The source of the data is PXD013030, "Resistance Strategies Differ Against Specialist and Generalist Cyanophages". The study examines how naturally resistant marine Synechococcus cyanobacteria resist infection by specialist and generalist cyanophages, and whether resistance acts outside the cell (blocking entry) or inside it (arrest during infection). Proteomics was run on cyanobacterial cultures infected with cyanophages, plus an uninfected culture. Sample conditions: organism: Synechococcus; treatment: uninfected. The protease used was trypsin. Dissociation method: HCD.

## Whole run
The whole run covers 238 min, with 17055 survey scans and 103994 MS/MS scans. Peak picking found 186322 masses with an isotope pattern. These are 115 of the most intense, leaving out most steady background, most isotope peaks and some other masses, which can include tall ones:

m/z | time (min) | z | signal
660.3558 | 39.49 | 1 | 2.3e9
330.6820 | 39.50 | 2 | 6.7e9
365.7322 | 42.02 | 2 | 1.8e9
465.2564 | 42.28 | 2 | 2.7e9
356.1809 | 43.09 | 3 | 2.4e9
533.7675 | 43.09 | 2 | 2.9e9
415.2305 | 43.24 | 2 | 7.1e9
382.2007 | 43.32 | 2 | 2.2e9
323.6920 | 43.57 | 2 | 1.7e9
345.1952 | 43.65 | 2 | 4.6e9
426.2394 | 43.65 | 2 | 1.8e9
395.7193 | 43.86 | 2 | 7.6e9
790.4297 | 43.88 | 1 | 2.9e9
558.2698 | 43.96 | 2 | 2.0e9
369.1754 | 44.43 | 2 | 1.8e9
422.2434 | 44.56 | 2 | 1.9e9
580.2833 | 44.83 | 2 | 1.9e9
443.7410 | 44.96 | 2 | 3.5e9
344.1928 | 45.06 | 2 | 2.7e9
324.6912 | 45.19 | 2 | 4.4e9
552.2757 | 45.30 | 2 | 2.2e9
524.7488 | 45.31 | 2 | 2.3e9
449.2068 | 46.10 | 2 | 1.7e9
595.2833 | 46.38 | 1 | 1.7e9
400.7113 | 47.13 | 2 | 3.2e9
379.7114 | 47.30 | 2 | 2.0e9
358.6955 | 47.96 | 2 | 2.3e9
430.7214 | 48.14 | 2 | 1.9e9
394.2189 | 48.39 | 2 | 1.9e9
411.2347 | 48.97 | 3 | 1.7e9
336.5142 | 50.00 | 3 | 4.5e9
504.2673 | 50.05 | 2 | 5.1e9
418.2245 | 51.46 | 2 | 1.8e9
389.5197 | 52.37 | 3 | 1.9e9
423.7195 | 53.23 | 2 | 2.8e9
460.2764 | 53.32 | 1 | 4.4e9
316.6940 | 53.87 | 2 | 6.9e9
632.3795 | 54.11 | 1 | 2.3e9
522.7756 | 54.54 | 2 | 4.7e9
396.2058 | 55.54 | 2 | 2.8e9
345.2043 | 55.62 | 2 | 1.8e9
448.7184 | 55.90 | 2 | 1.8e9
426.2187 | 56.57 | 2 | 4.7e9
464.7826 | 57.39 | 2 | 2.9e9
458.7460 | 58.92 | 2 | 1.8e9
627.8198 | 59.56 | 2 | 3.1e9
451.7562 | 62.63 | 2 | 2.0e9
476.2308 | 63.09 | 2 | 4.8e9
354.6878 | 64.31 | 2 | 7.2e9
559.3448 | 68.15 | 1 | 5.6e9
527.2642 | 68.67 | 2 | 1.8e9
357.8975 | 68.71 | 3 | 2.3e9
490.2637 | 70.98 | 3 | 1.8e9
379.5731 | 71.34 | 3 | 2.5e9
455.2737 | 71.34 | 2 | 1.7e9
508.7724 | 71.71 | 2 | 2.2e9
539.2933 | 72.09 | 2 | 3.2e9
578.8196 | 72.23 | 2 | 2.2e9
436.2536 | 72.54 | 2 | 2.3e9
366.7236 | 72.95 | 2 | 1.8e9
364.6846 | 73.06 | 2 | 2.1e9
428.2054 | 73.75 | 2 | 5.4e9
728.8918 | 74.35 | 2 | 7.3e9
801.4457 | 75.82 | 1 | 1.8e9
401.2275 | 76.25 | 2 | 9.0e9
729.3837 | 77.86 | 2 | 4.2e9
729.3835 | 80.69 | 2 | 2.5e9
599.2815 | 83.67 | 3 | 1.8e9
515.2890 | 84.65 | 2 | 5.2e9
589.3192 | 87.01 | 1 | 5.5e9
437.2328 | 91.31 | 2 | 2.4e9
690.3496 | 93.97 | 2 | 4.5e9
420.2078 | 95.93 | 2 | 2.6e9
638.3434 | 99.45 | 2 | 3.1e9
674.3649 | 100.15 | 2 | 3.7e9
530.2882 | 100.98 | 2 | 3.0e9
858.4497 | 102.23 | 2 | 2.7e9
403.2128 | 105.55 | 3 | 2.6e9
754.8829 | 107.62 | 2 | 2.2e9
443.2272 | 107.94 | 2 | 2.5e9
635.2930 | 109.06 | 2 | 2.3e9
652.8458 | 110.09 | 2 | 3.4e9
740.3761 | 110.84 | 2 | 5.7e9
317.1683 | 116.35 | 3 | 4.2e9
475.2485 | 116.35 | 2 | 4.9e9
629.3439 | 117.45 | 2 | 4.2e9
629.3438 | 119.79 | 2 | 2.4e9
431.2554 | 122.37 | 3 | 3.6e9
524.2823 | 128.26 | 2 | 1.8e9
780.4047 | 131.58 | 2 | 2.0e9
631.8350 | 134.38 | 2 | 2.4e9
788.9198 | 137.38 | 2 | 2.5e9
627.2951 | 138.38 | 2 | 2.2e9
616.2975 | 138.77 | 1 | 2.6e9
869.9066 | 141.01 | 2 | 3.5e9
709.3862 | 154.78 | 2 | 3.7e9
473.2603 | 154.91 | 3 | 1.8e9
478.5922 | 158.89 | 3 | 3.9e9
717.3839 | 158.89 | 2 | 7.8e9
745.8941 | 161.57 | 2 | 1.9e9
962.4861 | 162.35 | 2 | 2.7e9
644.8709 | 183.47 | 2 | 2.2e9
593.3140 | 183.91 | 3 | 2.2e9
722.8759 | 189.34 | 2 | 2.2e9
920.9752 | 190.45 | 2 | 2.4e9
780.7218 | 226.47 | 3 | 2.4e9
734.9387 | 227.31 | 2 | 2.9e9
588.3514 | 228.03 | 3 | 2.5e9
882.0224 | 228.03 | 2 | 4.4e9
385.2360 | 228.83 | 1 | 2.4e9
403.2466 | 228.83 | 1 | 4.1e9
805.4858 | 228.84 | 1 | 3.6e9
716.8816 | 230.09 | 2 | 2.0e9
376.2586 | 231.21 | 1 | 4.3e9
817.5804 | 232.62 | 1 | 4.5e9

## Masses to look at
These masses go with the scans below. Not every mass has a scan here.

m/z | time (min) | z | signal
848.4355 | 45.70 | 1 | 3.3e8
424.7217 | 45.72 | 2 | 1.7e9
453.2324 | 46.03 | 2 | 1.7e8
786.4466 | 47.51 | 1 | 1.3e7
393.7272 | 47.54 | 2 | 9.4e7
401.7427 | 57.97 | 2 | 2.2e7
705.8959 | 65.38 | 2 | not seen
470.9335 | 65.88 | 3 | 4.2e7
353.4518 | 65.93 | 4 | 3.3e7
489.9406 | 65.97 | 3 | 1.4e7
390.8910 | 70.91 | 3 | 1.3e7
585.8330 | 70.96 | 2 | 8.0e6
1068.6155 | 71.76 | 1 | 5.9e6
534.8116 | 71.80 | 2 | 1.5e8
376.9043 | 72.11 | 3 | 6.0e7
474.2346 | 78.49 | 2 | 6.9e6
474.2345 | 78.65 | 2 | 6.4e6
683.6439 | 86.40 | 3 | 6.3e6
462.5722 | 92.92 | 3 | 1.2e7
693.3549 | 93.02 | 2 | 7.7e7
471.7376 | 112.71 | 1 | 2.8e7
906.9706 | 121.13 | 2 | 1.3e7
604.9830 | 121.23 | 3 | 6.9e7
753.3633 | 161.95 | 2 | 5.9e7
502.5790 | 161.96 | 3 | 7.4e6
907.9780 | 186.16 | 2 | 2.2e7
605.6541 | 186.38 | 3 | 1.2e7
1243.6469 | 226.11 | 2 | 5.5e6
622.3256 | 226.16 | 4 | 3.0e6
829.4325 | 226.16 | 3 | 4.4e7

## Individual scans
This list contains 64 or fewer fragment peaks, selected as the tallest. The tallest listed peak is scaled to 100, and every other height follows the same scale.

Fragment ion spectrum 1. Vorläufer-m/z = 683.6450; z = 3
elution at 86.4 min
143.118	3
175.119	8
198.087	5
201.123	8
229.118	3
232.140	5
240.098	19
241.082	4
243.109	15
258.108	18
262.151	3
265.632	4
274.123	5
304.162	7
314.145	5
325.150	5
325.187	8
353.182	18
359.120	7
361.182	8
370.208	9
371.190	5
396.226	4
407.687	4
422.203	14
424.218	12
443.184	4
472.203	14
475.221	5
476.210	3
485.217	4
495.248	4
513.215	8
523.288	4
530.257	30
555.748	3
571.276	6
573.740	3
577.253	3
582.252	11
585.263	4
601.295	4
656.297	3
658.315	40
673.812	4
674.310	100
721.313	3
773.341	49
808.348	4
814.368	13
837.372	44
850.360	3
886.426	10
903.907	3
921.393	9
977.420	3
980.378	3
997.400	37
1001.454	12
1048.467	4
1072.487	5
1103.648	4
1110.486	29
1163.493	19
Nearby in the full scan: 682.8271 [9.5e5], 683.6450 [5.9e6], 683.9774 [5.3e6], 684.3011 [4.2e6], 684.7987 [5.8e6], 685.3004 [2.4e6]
Top hit: [Carbamidomethyl]-GQAEKQDYADIDGAPEER, 70%
Fragment matches: 175.119 (y1), 304.162 (y2), 530.257 (y4), 265.632 (y4^2), 601.295 (y5), 658.315 (y6), 773.341 (y7), 886.426 (y8), 1001.454 (y9), 1072.487 (y10), 903.907 (y16^2), 243.109 (b2), 314.145 (b3), 443.184 (b4), 571.276 (b5), 814.368 (b7), 407.687 (b7^2), 977.420 (b8), 1048.467 (b9), 1163.493 (b10), 582.252 (b10^2), 573.740 (b10-NH3^2)

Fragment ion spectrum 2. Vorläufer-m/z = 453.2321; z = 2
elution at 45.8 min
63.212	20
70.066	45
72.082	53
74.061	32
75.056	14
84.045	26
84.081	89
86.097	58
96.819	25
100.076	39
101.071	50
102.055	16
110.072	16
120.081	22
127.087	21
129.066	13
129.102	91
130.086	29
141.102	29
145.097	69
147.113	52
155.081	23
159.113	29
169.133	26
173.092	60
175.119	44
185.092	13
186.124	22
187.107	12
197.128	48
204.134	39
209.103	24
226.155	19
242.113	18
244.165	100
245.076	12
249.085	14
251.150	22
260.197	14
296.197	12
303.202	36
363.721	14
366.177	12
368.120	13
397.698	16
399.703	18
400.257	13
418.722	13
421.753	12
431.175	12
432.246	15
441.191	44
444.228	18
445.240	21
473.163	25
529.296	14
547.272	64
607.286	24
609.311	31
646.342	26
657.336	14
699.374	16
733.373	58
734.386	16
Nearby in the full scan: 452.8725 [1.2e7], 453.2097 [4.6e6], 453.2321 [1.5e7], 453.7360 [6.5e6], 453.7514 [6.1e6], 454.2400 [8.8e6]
Top hit: ATSVDEVK[Carbamidomethyl], 65%; ATSVDE[Carbamidomethyl]VK, 5%
These differ only in where the modification sits.
Fragment matches under the best match: 204.134 (y1), 303.202 (y2), 432.246 (y3), 547.272 (y4), 646.342 (y5), 733.373 (y6), 173.092 (b2), 186.124 (y1-H2O), 187.107 (y1-NH3), 155.081 (b2-H2O), 242.113 (b3-H2O), 145.097 (a2), 444.228 (precursor-H2O^2), 431.175 (int SVDE), 72.082 (immonium V), 74.061 (immonium T), 84.045 (immonium E-H2O), 102.055 (immonium E)

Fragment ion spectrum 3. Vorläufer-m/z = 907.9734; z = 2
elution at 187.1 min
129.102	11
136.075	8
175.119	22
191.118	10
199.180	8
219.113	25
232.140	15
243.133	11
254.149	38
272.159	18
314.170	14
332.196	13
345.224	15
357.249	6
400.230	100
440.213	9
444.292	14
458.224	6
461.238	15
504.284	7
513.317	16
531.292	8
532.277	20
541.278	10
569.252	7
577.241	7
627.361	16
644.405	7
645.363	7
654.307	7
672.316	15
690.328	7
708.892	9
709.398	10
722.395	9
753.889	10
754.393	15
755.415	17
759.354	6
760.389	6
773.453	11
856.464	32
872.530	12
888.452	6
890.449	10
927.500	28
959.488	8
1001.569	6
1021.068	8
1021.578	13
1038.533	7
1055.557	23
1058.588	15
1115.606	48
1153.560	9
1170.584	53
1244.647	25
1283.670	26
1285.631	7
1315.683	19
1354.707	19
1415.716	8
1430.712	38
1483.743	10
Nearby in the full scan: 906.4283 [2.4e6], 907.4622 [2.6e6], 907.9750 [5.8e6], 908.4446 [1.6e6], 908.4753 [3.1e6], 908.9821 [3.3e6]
Top hit: AFLEALDQATQNLPQR, 99%
Fragment matches: 175.119 (y1), 400.230 (y3), 513.317 (y4), 627.361 (y5), 755.415 (y6), 856.464 (y7), 927.500 (y8), 1055.557 (y9), 1170.584 (y10), 1283.670 (y11), 1354.707 (y12), 1483.743 (y13), 219.113 (b2), 332.196 (b3), 461.238 (b4), 532.277 (b5), 645.363 (b6), 760.389 (b7), 888.452 (b8), 959.488 (b9), 1415.716 (b13), 1038.533 (y9-NH3), 1153.560 (y10-NH3), 191.118 (a2), 504.284 (a5), 243.133 (int LE), 314.170 (int LEA)
Another precursor seems to contribute: GTLIDAEGGEVETVVLGR, charge 2, m/z 907.98; its peaks: 232.140 (y2), 272.159 (b3), 345.224 (y3), 444.292 (y4), 644.405 (y6), 773.453 (y7), 1001.569 (y9), 1058.588 (y10), 1115.606 (y11), 1244.647 (y12), 1315.683 (y13), 1430.712 (y14)

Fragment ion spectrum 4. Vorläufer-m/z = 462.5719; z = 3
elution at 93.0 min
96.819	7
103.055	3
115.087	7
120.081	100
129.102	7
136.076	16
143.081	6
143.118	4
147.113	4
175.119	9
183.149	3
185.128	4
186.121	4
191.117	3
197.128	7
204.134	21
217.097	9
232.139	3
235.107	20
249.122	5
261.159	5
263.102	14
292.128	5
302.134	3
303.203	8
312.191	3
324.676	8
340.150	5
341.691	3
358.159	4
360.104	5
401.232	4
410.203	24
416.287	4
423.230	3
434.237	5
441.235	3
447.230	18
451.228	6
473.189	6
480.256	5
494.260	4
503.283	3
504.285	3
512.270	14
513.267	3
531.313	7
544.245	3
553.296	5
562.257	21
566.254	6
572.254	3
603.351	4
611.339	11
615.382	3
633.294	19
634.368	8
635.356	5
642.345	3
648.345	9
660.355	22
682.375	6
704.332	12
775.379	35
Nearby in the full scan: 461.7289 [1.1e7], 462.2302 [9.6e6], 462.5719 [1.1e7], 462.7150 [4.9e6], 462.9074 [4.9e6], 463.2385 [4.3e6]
Top hit: PLTEAVAAADSQGR, 99%
Fragment matches: 175.119 (y1), 232.139 (y2), 447.230 (y4), 562.257 (y5), 633.294 (y6), 704.332 (y7), 312.191 (b3), 441.235 (b4), 512.270 (b5), 611.339 (b6), 682.375 (b7), 544.245 (y5-H2O), 494.260 (b5-H2O), 183.149 (a2), 302.134 (int TEA)

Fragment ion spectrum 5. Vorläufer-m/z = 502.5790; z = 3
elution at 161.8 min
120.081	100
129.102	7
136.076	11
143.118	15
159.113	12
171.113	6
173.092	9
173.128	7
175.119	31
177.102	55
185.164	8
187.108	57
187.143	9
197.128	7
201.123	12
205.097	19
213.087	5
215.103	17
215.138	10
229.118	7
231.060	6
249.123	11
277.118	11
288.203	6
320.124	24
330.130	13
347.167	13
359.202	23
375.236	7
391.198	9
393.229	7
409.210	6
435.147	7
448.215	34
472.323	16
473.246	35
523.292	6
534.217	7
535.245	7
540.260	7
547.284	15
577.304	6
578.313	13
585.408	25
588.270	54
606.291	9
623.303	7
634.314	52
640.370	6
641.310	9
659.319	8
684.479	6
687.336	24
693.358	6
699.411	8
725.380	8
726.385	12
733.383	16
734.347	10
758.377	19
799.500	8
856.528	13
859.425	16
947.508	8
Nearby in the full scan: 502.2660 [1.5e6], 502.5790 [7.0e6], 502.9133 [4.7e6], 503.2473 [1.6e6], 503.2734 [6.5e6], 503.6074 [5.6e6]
Top hit: GFDDVLTAVDNPSR, 99%
Fragment matches: 175.119 (y1), 359.202 (y3), 473.246 (y4), 588.270 (y5), 687.336 (y6), 758.377 (y7), 859.425 (y8), 205.097 (b2), 320.124 (b3), 435.147 (b4), 534.217 (b5), 177.102 (a2), 143.118 (int AV-CO), 171.113 (int AV), 173.092 (int TA), 187.143 (int LT-CO), 197.128 (int LT-H2O), 215.138 (int LT), 231.060 (int DD), 330.130 (int DDV), 120.081 (immonium F)
Another precursor seems to contribute: DVETITLVSVTGDR, charge 3, m/z 502.27; its peaks: 215.103 (b2), 347.167 (y3), 448.215 (y4), 547.284 (y5), 634.314 (y6), 659.319 (b6), 733.383 (y7), 947.508 (y9)

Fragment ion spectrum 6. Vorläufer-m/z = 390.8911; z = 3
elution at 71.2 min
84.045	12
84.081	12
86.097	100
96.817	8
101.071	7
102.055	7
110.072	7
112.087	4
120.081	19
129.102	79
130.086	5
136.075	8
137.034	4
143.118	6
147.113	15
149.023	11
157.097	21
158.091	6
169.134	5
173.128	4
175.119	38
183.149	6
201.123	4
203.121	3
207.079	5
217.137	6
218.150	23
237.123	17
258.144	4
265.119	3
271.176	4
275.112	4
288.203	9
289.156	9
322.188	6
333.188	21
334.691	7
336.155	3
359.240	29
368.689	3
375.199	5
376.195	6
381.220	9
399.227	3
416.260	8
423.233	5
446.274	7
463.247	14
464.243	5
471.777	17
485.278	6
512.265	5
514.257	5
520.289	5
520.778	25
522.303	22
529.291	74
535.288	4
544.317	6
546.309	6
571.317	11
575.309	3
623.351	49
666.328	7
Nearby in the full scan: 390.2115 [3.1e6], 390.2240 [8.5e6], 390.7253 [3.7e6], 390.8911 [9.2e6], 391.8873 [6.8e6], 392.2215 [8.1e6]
Top hit: IDRIEQQLR, 99%
Fragment matches: 175.119 (y1), 288.203 (y2), 416.260 (y3), 544.317 (y4), 471.777 (y7^2), 529.291 (y8^2), 158.091 (y1-NH3), 271.176 (y2-NH3), 520.289 (y8-H2O^2), 520.778 (y8-NH3^2), 201.123 (a2), 514.257 (int DRIE), 84.045 (immonium E-H2O), 86.097 (immonium L/I), 101.071 (immonium Q), 102.055 (immonium E), 112.087 (immonium R-NH3)
Another precursor seems to contribute: GVTYAIR, charge 2, m/z 390.22; its peaks: 157.097 (b2), 258.144 (b3), 359.240 (y3), 522.303 (y4), 623.351 (y5)

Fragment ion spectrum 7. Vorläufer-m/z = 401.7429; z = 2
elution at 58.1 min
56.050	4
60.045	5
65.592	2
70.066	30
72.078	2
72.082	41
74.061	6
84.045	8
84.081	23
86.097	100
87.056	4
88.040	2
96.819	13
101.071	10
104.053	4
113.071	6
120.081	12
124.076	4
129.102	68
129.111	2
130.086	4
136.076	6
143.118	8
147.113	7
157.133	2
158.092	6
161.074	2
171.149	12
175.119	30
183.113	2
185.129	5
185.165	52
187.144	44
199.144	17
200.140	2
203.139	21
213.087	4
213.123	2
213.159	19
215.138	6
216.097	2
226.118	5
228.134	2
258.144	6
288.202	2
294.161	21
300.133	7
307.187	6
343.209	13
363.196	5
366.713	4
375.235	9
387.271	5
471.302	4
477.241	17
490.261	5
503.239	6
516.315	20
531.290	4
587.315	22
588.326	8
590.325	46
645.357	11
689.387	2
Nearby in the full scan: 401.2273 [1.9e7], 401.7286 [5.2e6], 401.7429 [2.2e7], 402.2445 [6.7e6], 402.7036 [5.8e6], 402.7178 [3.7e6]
Top hit: LVINSTR, 99%
Fragment matches: 175.119 (y1), 363.196 (y3), 477.241 (y4), 590.325 (y5), 689.387 (y6), 213.159 (b2), 158.092 (y1-NH3), 185.165 (a2), 60.045 (immonium S), 72.082 (immonium V), 74.061 (immonium T), 86.097 (immonium L/I), 87.056 (immonium N)

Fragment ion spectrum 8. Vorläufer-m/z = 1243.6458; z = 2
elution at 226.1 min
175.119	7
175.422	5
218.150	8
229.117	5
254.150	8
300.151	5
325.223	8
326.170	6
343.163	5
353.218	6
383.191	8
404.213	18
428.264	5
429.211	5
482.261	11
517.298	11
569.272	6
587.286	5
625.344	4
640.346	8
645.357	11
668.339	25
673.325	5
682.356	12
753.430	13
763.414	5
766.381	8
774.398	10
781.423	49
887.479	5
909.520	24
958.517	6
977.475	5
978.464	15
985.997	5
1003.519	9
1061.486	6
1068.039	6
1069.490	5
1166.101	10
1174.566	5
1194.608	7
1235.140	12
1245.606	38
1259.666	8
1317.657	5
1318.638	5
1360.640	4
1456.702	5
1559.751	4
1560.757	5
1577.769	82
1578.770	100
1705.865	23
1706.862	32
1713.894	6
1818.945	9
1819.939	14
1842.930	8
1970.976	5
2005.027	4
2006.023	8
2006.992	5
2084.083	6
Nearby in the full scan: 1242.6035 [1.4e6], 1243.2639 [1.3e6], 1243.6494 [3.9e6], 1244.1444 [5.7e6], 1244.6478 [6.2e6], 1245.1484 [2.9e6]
Top hit: VGPVEWLKPYTEEALEQLGEAK, 99%
Fragment matches: 218.150 (y2), 404.213 (y4), 517.298 (y5), 645.357 (y6), 774.398 (y7), 887.479 (y8), 958.517 (y9), 1317.657 (y12), 1577.769 (y14), 1705.865 (y15), 1818.945 (y16), 2005.027 (y17), 254.150 (b3), 353.218 (b4), 482.261 (b5), 668.339 (b6), 781.423 (b7), 909.520 (b8), 1559.751 (y14-H2O), 763.414 (b7-H2O), 325.223 (a4), 640.346 (a6), 753.430 (a7), 1235.140 (precursor-NH3^2), 229.117 (int VE), 326.170 (int PVE), 383.191 (int GPVE), 428.264 (int WLK), 429.211 (int EWL), 1560.757 (y14-H2O iso1), 1578.770 (y14 iso1), 1706.862 (y15 iso1), 1819.939 (y16 iso1), 2006.023 (y17 iso1)

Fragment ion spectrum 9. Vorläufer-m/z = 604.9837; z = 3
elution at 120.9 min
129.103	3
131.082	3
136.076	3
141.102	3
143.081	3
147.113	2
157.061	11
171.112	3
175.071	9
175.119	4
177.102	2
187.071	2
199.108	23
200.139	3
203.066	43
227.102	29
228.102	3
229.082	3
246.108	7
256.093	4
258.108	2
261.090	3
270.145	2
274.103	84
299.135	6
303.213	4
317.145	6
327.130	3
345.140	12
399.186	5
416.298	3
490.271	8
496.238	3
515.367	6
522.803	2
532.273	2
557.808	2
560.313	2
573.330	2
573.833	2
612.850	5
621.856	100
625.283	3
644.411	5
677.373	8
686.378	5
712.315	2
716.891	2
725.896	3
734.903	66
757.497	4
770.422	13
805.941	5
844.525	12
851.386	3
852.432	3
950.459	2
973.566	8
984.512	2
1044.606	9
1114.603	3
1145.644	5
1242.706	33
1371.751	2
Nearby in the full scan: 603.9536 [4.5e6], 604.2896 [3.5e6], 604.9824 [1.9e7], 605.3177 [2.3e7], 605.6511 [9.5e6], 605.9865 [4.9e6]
Top hit: SDAAPEPTAESLEVIRK, 99%
Fragment matches: 147.113 (y1), 303.213 (y2), 416.298 (y3), 515.367 (y4), 644.411 (y5), 757.497 (y6), 844.525 (y7), 973.566 (y8), 1044.606 (y9), 522.803 (y9^2), 1145.644 (y10), 573.330 (y10^2), 1242.706 (y11), 621.856 (y11^2), 1371.751 (y12), 686.378 (y12^2), 734.903 (y13^2), 770.422 (y14^2), 805.941 (y15^2), 203.066 (b2), 274.103 (b3), 345.140 (b4), 129.103 (y1-H2O), 200.139 (y3-NH3^2), 612.850 (y11-H2O^2), 677.373 (y12-H2O^2), 725.896 (y13-H2O^2), 256.093 (b3-H2O), 327.130 (b4-H2O), 175.071 (a2), 246.108 (a3), 317.145 (a4), 143.081 (int AA), 171.112 (int PT-CO), 187.071 (int DA), 199.108 (int PT), 227.102 (int PE), 258.108 (int DAA), 270.145 (int PTA), 399.186 (int EPTA), 496.238 (int PEPTA), 625.283 (int PEPTAE), 573.833 (y10^2 iso1)

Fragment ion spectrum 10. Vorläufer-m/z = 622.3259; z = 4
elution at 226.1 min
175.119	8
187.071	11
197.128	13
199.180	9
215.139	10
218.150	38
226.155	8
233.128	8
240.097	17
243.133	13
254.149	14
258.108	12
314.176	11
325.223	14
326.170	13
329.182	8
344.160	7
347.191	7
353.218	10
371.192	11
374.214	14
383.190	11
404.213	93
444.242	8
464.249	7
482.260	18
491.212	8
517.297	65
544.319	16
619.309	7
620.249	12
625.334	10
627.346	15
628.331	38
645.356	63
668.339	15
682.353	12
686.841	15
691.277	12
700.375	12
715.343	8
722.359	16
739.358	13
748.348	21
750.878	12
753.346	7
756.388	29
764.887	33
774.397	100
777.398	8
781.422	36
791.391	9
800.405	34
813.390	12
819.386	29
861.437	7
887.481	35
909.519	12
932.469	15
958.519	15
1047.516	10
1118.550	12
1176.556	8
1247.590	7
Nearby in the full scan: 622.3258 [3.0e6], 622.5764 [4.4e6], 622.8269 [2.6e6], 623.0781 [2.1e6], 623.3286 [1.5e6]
The same neutral mass as scan 8, at another charge and at about the same time. Shared peaks include that scan's b8, y2, y4, y5, y6, y7, y8 and y9.
Top hit: VGPVEWLKPYTEEALEQLGEAK, 99%
Fragment matches: 218.150 (y2), 347.191 (y3), 404.213 (y4), 517.297 (y5), 645.356 (y6), 774.397 (y7), 887.481 (y8), 444.242 (y8^2), 958.519 (y9), 777.398 (y20^3), 254.149 (b3), 353.218 (b4), 482.260 (b5), 668.339 (b6), 781.422 (b7), 909.519 (b8), 764.887 (b13^2), 800.405 (b14^2), 329.182 (y3-H2O), 627.346 (y6-H2O), 628.331 (y6-NH3), 314.176 (y6-H2O^2), 756.388 (y7-H2O), 464.249 (b5-H2O), 226.155 (a3), 325.223 (a4), 187.071 (int GE), 197.128 (int PV), 215.139 (int LE-CO), 240.097 (int EQ-H2O), 243.133 (int LE), 258.108 (int EQ), 326.170 (int PVE), 371.192 (int LEQ), 383.190 (int GPVE), 491.212 (int PYTE), 625.334 (int PVEWL)

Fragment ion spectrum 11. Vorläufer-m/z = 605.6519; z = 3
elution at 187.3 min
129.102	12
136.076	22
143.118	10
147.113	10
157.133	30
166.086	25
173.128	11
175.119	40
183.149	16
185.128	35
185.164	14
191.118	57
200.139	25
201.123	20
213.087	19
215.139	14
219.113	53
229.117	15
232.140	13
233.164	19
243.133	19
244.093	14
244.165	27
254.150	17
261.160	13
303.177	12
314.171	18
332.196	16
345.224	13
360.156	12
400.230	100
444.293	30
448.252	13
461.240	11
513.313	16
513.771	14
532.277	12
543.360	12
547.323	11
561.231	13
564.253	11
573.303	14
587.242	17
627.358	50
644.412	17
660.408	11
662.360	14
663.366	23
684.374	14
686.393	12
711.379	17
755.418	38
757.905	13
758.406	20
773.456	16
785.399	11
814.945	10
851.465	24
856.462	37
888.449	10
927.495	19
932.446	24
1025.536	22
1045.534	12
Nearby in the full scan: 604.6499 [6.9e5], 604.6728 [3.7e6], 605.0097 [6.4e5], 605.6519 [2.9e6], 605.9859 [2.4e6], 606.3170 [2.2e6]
The same neutral mass as scan 3, in a different charge state and at about the same time. Recurring here: scan 3's b8, y1, y3, y4, y5, y6, y7 and y8.
Top hit: AFLEALDQATQNLPQR, 99%
Fragment matches: 175.119 (y1), 303.177 (y2), 400.230 (y3), 513.313 (y4), 627.358 (y5), 755.418 (y6), 856.462 (y7), 927.495 (y8), 219.113 (b2), 332.196 (b3), 461.240 (b4), 532.277 (b5), 888.449 (b8), 191.118 (a2), 314.171 (int LEA)

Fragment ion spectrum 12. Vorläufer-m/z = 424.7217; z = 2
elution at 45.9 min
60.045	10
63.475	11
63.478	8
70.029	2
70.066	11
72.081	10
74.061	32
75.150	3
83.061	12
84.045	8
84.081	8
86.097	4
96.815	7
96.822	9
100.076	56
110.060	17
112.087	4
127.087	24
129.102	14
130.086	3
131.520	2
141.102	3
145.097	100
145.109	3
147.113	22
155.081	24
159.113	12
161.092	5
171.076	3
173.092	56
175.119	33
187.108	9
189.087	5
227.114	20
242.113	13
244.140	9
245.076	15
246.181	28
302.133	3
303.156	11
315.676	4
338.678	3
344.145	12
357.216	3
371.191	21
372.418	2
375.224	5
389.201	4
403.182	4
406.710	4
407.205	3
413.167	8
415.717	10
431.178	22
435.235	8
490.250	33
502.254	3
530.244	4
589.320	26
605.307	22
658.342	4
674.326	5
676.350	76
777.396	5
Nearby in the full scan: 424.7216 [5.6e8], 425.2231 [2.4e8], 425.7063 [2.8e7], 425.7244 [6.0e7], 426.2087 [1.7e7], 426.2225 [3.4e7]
Top hit: ATSVDEVK, 99%
Fragment matches: 147.113 (y1), 246.181 (y2), 375.224 (y3), 490.250 (y4), 589.320 (y5), 676.350 (y6), 338.678 (y6^2), 777.396 (y7), 389.201 (y7^2), 173.092 (b2), 129.102 (y1-H2O), 130.086 (y1-NH3), 357.216 (y3-H2O), 658.342 (y6-H2O), 155.081 (b2-H2O), 242.113 (b3-H2O), 145.097 (a2), 415.717 (precursor-H2O^2), 159.113 (int SV-CO), 161.092 (int TS-CO), 171.076 (int TS-H2O), 187.108 (int SV), 189.087 (int TS), 245.076 (int DE), 302.133 (int SVD), 344.145 (int VDE), 403.182 (int TSVD), 431.178 (int SVDE), 60.045 (immonium S), 72.081 (immonium V), 74.061 (immonium T), 84.045 (immonium E-H2O), 84.081 (immonium K-NH3)

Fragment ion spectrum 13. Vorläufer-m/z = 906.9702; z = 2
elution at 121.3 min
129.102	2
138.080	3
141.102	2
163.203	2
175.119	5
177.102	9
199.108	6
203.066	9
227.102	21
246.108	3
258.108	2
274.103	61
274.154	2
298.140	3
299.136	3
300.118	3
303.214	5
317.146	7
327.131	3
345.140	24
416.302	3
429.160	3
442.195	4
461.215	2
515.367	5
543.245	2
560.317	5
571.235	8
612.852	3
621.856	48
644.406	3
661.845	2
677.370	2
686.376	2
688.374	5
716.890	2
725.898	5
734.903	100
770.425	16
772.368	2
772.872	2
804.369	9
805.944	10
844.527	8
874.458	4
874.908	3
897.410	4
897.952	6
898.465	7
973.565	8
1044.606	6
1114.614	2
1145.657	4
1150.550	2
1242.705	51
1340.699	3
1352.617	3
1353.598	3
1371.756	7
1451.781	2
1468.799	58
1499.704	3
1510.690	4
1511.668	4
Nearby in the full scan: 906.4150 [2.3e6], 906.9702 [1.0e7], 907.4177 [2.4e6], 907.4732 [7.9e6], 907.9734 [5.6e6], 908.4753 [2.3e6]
The same neutral mass as scan 9, at another charge and at about the same time. The peaks in common include that scan's y10, y11, y11^2, y12, y12^2, y13^2, y14^2 and y15^2.
Top hit: SDAAPEPTAESLEVIRK, 99%
Fragment matches: 303.214 (y2), 416.302 (y3), 515.367 (y4), 644.406 (y5), 844.527 (y7), 973.565 (y8), 1044.606 (y9), 1145.657 (y10), 1242.705 (y11), 621.856 (y11^2), 1371.756 (y12), 686.376 (y12^2), 1468.799 (y13), 734.903 (y13^2), 770.425 (y14^2), 805.944 (y15^2), 203.066 (b2), 274.103 (b3), 345.140 (b4), 442.195 (b5), 571.235 (b6), 129.102 (y1-H2O), 612.852 (y11-H2O^2), 677.370 (y12-H2O^2), 1451.781 (y13-NH3), 725.898 (y13-H2O^2), 327.131 (b4-H2O), 246.108 (a3), 317.146 (a4), 543.245 (a6), 898.465 (precursor-NH3^2), 199.108 (int PT), 227.102 (int PE), 258.108 (int DAA), 298.140 (int APE)

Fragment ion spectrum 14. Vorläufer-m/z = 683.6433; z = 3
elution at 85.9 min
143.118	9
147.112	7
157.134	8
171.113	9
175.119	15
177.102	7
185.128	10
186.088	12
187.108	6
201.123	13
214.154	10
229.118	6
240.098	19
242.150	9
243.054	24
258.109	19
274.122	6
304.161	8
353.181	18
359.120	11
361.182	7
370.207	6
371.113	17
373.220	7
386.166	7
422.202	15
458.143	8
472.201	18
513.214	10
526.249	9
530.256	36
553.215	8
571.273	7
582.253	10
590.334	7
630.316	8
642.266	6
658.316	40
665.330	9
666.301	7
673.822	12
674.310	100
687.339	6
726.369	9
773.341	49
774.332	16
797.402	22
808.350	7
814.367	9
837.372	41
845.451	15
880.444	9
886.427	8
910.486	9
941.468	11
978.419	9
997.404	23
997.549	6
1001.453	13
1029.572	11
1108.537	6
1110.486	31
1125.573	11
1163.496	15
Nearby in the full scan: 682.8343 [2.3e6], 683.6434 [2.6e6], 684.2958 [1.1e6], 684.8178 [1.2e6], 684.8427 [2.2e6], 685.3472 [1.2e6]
Top hit: GQAEK[Carbamidomethyl]QDYADIDGAPEER, 55%; GQAEKQD[Carbamidomethyl]YADIDGAPEER, 15%
These differ only in where the modification sits.
Fragment matches under the best match: 175.119 (y1), 304.161 (y2), 530.256 (y4), 658.316 (y6), 773.341 (y7), 886.427 (y8), 1001.453 (y9), 186.088 (b2), 386.166 (b4), 814.367 (b7), 1163.496 (b10), 582.253 (b10^2), 240.098 (b3-NH3)

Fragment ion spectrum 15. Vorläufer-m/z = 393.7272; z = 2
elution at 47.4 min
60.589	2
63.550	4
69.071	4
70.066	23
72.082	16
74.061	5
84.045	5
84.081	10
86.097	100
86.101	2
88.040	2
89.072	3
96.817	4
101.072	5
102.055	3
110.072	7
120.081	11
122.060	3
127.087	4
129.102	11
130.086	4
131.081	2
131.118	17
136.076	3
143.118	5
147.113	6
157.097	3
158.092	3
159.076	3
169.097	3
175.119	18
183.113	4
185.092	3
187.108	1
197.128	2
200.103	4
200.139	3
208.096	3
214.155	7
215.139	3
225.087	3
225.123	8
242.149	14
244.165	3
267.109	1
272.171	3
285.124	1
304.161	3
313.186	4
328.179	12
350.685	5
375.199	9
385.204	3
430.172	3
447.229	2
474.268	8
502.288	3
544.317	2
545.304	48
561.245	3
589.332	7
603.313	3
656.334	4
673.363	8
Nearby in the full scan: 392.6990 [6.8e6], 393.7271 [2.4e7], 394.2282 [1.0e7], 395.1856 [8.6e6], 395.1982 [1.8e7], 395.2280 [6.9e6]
Top hit: IQAVAER, 99%
Fragment matches: 175.119 (y1), 304.161 (y2), 375.199 (y3), 474.268 (y4), 545.304 (y5), 673.363 (y6), 242.149 (b2), 313.186 (b3), 158.092 (y1-NH3), 656.334 (y6-NH3), 328.179 (y6-H2O^2), 225.123 (b2-NH3), 214.155 (a2), 200.103 (int QA), 72.082 (immonium V), 84.045 (immonium E-H2O), 86.097 (immonium L/I), 101.072 (immonium Q), 102.055 (immonium E)

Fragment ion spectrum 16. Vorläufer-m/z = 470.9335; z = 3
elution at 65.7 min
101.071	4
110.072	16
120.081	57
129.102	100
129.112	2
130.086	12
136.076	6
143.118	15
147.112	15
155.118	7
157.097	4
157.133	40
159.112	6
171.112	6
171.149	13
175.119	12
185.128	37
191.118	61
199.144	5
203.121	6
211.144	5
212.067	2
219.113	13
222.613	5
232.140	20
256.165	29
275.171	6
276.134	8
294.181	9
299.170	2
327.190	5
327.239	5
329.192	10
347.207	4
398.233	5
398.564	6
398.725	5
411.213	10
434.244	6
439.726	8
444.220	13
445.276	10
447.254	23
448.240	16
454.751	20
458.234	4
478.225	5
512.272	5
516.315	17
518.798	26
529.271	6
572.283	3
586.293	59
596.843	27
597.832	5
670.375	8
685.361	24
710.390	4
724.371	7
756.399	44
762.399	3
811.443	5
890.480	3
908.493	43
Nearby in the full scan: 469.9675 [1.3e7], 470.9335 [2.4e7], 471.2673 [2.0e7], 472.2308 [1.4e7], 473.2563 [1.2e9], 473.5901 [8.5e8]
Top hit: AFGVKPTGHAGLGAK, 99%
Fragment matches: 147.112 (y1), 275.171 (y3), 445.276 (y5), 516.315 (y6), 327.190 (y7^2), 710.390 (y8), 811.443 (y9), 908.493 (y10), 454.751 (y10^2), 518.798 (y11^2), 596.843 (y13^2), 398.233 (y13^3), 670.375 (y14^2), 447.254 (y14^3), 219.113 (b2), 276.134 (b3), 448.240 (b9^2), 512.272 (b11^2), 129.102 (y1-H2O), 130.086 (y1-NH3), 890.480 (y10-H2O), 439.726 (b9-NH3^2), 191.118 (a2), 299.170 (int AGLG), 110.072 (immonium H), 120.081 (immonium F), 398.564 (y13^3 iso1)

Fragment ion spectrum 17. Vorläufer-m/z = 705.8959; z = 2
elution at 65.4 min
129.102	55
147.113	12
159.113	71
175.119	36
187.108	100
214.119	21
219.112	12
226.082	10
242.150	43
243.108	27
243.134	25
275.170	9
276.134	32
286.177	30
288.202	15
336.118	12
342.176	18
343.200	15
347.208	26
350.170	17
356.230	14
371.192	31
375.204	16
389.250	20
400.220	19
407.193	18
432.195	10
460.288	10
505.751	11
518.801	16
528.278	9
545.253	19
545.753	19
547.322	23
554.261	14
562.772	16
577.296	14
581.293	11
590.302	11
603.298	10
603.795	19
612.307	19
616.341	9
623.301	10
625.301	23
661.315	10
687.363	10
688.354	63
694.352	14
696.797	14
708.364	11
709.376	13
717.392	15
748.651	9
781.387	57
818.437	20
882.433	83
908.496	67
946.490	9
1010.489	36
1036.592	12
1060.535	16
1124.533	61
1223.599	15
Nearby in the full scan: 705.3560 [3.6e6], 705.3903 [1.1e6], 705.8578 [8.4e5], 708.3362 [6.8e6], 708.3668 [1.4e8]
Same neutral mass as scan 16, in a different charge state and at about the same time. Recurring here: that scan's b2, b3, y1, y3, y10 and y11^2.
Top hit: AFGVKPTGHAGLGAK, 90%
Fragment matches: 147.113 (y1), 275.170 (y3), 908.496 (y10), 1036.592 (y11), 518.801 (y11^2), 219.112 (b2), 276.134 (b3), 375.204 (b4), 129.102 (y1-H2O), 347.208 (a4)
Another precursor seems to contribute: SVVNQTSM[Oxidation]SATIR, charge 2, m/z 705.36; its peaks: 175.119 (y1), 187.108 (b2), 286.177 (b3), 288.202 (y2), 389.250 (y3), 400.220 (b4), 460.288 (y4), 528.278 (b5), 547.322 (y5), 694.352 (y6), 781.387 (y7), 882.433 (y8), 1010.489 (y9), 1124.533 (y10), 1223.599 (y11)

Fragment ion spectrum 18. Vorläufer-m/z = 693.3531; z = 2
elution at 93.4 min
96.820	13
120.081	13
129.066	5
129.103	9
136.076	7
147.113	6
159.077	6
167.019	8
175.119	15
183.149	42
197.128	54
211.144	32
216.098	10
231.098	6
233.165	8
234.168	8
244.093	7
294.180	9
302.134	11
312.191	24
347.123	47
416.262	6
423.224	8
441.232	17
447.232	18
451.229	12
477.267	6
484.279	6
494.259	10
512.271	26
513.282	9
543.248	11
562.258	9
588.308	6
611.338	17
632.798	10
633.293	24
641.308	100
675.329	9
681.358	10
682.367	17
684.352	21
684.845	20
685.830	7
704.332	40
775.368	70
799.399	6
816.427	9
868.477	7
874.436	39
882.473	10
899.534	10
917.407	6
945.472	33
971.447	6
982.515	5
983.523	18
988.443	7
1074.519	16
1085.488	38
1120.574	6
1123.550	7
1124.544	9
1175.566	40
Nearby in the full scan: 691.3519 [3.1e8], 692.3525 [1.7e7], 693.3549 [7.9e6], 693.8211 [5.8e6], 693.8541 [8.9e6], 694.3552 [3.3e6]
The same neutral mass as scan 4, in a different charge state and at about the same time. The peaks in common include that scan's b4, b5, b6, y1, y4, y5, y6 and y7.
Top hit: PLTEAVAAADSQGR, 99%
Fragment matches: 175.119 (y1), 447.232 (y4), 562.258 (y5), 633.293 (y6), 704.332 (y7), 775.368 (y8), 874.436 (y9), 945.472 (y10), 1074.519 (y11), 1175.566 (y12), 211.144 (b2), 312.191 (b3), 441.232 (b4), 512.271 (b5), 611.338 (b6), 294.180 (b3-H2O), 423.224 (b4-H2O), 494.259 (b5-H2O), 183.149 (a2), 484.279 (a5), 684.352 (precursor-H2O^2), 684.845 (precursor-NH3^2), 216.098 (int SQ), 231.098 (int TE), 302.134 (int TEA)

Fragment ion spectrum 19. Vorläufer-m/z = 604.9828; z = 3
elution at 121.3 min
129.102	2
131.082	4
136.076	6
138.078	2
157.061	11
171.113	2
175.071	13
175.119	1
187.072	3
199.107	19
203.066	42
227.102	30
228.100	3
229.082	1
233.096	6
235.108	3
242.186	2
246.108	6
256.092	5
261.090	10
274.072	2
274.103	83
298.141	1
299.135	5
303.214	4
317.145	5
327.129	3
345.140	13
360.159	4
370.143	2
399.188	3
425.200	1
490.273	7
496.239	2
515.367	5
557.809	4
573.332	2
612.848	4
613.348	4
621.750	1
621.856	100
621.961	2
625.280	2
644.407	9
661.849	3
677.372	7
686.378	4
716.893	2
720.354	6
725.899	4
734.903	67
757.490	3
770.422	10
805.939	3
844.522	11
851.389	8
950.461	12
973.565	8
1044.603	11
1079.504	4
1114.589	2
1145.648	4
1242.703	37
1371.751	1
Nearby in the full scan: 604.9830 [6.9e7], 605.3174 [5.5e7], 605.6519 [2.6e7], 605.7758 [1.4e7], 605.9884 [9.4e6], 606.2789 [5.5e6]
Same neutral mass as scan 13, in a different charge state and at about the same time. Recurring here: scan 13's y10, y11, y11^2, y12, y12^2, y13^2, y14^2 and y15^2.
Top hit: SDAAPEPTAESLEVIRK, 99%
Fragment matches: 303.214 (y2), 515.367 (y4), 644.407 (y5), 757.490 (y6), 844.522 (y7), 973.565 (y8), 1044.603 (y9), 1145.648 (y10), 573.332 (y10^2), 1242.703 (y11), 621.856 (y11^2), 1371.751 (y12), 686.378 (y12^2), 734.903 (y13^2), 770.422 (y14^2), 805.939 (y15^2), 203.066 (b2), 274.103 (b3), 345.140 (b4), 129.102 (y1-H2O), 612.848 (y11-H2O^2), 613.348 (y11-NH3^2), 677.372 (y12-H2O^2), 725.899 (y13-H2O^2), 256.092 (b3-H2O), 327.129 (b4-H2O), 175.071 (a2), 246.108 (a3), 317.145 (a4), 171.113 (int PT-CO), 187.072 (int DA), 199.107 (int PT), 227.102 (int PE), 298.141 (int APE), 399.188 (int EPTA), 425.200 (int PEPT), 496.239 (int PEPTA), 625.280 (int PEPTAE)

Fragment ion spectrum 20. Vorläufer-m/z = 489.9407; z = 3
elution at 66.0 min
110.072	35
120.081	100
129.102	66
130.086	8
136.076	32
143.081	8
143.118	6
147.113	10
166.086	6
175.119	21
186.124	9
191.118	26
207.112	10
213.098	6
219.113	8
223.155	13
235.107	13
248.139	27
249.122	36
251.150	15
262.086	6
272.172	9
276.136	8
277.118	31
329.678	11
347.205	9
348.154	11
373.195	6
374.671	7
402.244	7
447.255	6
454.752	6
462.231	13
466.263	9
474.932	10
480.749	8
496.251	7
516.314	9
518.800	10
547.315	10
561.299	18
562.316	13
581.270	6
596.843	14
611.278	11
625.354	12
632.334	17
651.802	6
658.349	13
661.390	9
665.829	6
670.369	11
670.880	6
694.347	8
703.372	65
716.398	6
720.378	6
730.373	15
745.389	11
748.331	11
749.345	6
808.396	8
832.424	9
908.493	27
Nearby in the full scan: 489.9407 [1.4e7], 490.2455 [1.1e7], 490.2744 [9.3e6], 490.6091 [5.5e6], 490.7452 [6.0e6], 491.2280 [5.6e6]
Top hit: AFGVK[Carbamidomethyl]PTGHAGLGAK, 30%
Fragment matches: 147.113 (y1), 516.314 (y6), 908.493 (y10), 454.752 (y10^2), 547.315 (y11^2), 596.843 (y12^2), 625.354 (y13^2), 466.263 (y14^3), 219.113 (b2), 276.136 (b3), 129.102 (y1-H2O), 130.086 (y1-NH3), 191.118 (a2), 248.139 (a3), 110.072 (immonium H), 120.081 (immonium F)

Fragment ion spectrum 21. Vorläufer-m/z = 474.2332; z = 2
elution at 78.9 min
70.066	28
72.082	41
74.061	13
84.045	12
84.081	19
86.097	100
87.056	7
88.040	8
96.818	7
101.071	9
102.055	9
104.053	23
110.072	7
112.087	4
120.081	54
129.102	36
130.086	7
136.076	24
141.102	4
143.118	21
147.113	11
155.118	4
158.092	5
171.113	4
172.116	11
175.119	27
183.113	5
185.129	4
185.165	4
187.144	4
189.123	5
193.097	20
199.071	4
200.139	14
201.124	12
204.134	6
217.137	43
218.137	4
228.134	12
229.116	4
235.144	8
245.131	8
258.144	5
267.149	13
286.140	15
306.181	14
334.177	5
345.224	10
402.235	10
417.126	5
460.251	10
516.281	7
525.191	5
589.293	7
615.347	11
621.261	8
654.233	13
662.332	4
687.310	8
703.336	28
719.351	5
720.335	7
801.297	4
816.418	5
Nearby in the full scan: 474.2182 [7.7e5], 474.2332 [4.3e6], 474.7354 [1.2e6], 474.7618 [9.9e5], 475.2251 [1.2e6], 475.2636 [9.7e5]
Top hit: MLNEDLGR, 99%
Fragment matches: 175.119 (y1), 345.224 (y3), 460.251 (y4), 589.293 (y5), 703.336 (y6), 816.418 (y7), 245.131 (b2), 158.092 (y1-NH3), 217.137 (a2), 286.140 (int DLG), 84.045 (immonium E-H2O), 86.097 (immonium L/I), 87.056 (immonium N), 88.040 (immonium D), 102.055 (immonium E), 104.053 (immonium M), 112.087 (immonium R-NH3)

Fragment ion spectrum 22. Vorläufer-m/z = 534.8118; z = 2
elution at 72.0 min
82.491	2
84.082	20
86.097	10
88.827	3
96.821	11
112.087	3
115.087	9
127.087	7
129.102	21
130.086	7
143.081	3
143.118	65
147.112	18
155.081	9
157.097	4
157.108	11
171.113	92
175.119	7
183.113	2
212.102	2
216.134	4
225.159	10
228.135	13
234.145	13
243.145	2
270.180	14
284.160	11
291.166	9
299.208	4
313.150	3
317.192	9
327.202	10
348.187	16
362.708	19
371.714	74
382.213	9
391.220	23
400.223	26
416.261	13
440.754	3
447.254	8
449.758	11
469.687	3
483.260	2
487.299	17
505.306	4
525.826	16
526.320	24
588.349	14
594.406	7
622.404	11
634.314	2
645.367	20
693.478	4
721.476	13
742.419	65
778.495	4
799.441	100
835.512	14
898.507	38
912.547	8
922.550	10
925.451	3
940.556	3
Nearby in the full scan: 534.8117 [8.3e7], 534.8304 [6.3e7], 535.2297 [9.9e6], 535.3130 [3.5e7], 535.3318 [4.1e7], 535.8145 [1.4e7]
Top hit: AVVGPGTAVAAR, 99%
Fragment matches: 175.119 (y1), 317.192 (y3), 416.261 (y4), 487.299 (y5), 588.349 (y6), 645.367 (y7), 742.419 (y8), 371.714 (y8^2), 799.441 (y9), 400.223 (y9^2), 898.507 (y10), 449.758 (y10^2), 171.113 (b2), 270.180 (b3), 327.202 (b4), 157.108 (y1-H2O), 362.708 (y8-H2O^2), 391.220 (y9-H2O^2), 440.754 (y10-H2O^2), 143.118 (a2), 299.208 (a4), 115.087 (int AA-CO), 127.087 (int GP-CO), 129.102 (int VG-CO), 143.081 (int AA), 155.081 (int GP), 157.097 (int VG), 212.102 (int GPG), 313.150 (int GPGT), 112.087 (immonium R-NH3)
Another precursor seems to contribute: RPLAAIVGGSK, charge 2, m/z 534.83; its peaks: 147.112 (y1), 234.145 (y2), 291.166 (y3), 348.187 (y4), 447.254 (y5), 622.404 (b6), 721.476 (b7), 778.495 (b8), 835.512 (b9), 912.547 (y10), 922.550 (b10)

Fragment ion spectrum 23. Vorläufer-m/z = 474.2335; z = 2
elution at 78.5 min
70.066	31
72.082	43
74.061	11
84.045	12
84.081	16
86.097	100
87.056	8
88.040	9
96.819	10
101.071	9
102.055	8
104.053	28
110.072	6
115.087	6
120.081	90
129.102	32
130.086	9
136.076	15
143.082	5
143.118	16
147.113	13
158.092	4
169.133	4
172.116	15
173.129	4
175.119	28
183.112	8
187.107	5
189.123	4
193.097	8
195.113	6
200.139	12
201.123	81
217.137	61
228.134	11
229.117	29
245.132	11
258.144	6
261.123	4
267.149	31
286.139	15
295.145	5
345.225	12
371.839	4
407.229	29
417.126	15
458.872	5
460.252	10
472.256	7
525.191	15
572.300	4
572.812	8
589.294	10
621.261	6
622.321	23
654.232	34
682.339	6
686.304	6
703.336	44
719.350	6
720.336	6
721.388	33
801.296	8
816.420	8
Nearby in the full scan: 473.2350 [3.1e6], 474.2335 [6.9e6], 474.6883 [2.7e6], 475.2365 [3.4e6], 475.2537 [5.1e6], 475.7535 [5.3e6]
Same precursor as scan 21 and at about the same time. Recurring here: that scan's b2, y1, y3, y4, y5, y6 and y7.
Top hit: MLNEDLGR, 99%
Fragment matches: 175.119 (y1), 345.225 (y3), 460.252 (y4), 589.294 (y5), 703.336 (y6), 816.420 (y7), 245.132 (b2), 158.092 (y1-NH3), 686.304 (y6-NH3), 217.137 (a2), 286.139 (int DLG), 84.045 (immonium E-H2O), 86.097 (immonium L/I), 87.056 (immonium N), 88.040 (immonium D), 102.055 (immonium E), 104.053 (immonium M)

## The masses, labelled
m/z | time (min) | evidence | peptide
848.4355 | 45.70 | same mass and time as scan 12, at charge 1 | ATSVDEVK
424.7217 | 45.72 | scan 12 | ATSVDEVK
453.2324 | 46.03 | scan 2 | ATSVDEVK[Carbamidomethyl] (uncertain)
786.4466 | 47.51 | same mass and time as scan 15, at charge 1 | IQAVAER
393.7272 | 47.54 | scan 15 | IQAVAER
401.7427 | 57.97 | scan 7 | LVINSTR
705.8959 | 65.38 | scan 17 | AFGVKPTGHAGLGAK
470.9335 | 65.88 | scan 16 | AFGVKPTGHAGLGAK
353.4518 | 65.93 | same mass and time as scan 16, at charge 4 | AFGVKPTGHAGLGAK
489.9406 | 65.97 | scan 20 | AFGVK[Carbamidomethyl]PTGHAGLGAK (only a guess)
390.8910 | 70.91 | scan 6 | IDRIEQQLR
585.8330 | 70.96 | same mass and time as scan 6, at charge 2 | IDRIEQQLR
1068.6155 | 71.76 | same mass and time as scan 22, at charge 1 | AVVGPGTAVAAR
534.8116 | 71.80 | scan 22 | AVVGPGTAVAAR
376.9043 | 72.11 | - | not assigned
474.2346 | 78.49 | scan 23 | MLNEDLGR
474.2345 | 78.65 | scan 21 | MLNEDLGR
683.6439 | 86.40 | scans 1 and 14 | [Carbamidomethyl]-GQAEKQDYADIDGAPEER (uncertain)
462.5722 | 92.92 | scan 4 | PLTEAVAAADSQGR
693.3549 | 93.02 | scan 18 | PLTEAVAAADSQGR
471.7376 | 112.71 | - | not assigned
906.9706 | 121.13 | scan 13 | SDAAPEPTAESLEVIRK
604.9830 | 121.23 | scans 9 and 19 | SDAAPEPTAESLEVIRK
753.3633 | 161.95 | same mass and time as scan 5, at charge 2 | GFDDVLTAVDNPSR
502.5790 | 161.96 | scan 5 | GFDDVLTAVDNPSR
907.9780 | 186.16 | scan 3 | AFLEALDQATQNLPQR
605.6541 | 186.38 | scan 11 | AFLEALDQATQNLPQR
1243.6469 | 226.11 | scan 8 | VGPVEWLKPYTEEALEQLGEAK
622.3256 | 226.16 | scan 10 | VGPVEWLKPYTEEALEQLGEAK
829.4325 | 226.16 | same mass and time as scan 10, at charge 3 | VGPVEWLKPYTEEALEQLGEAK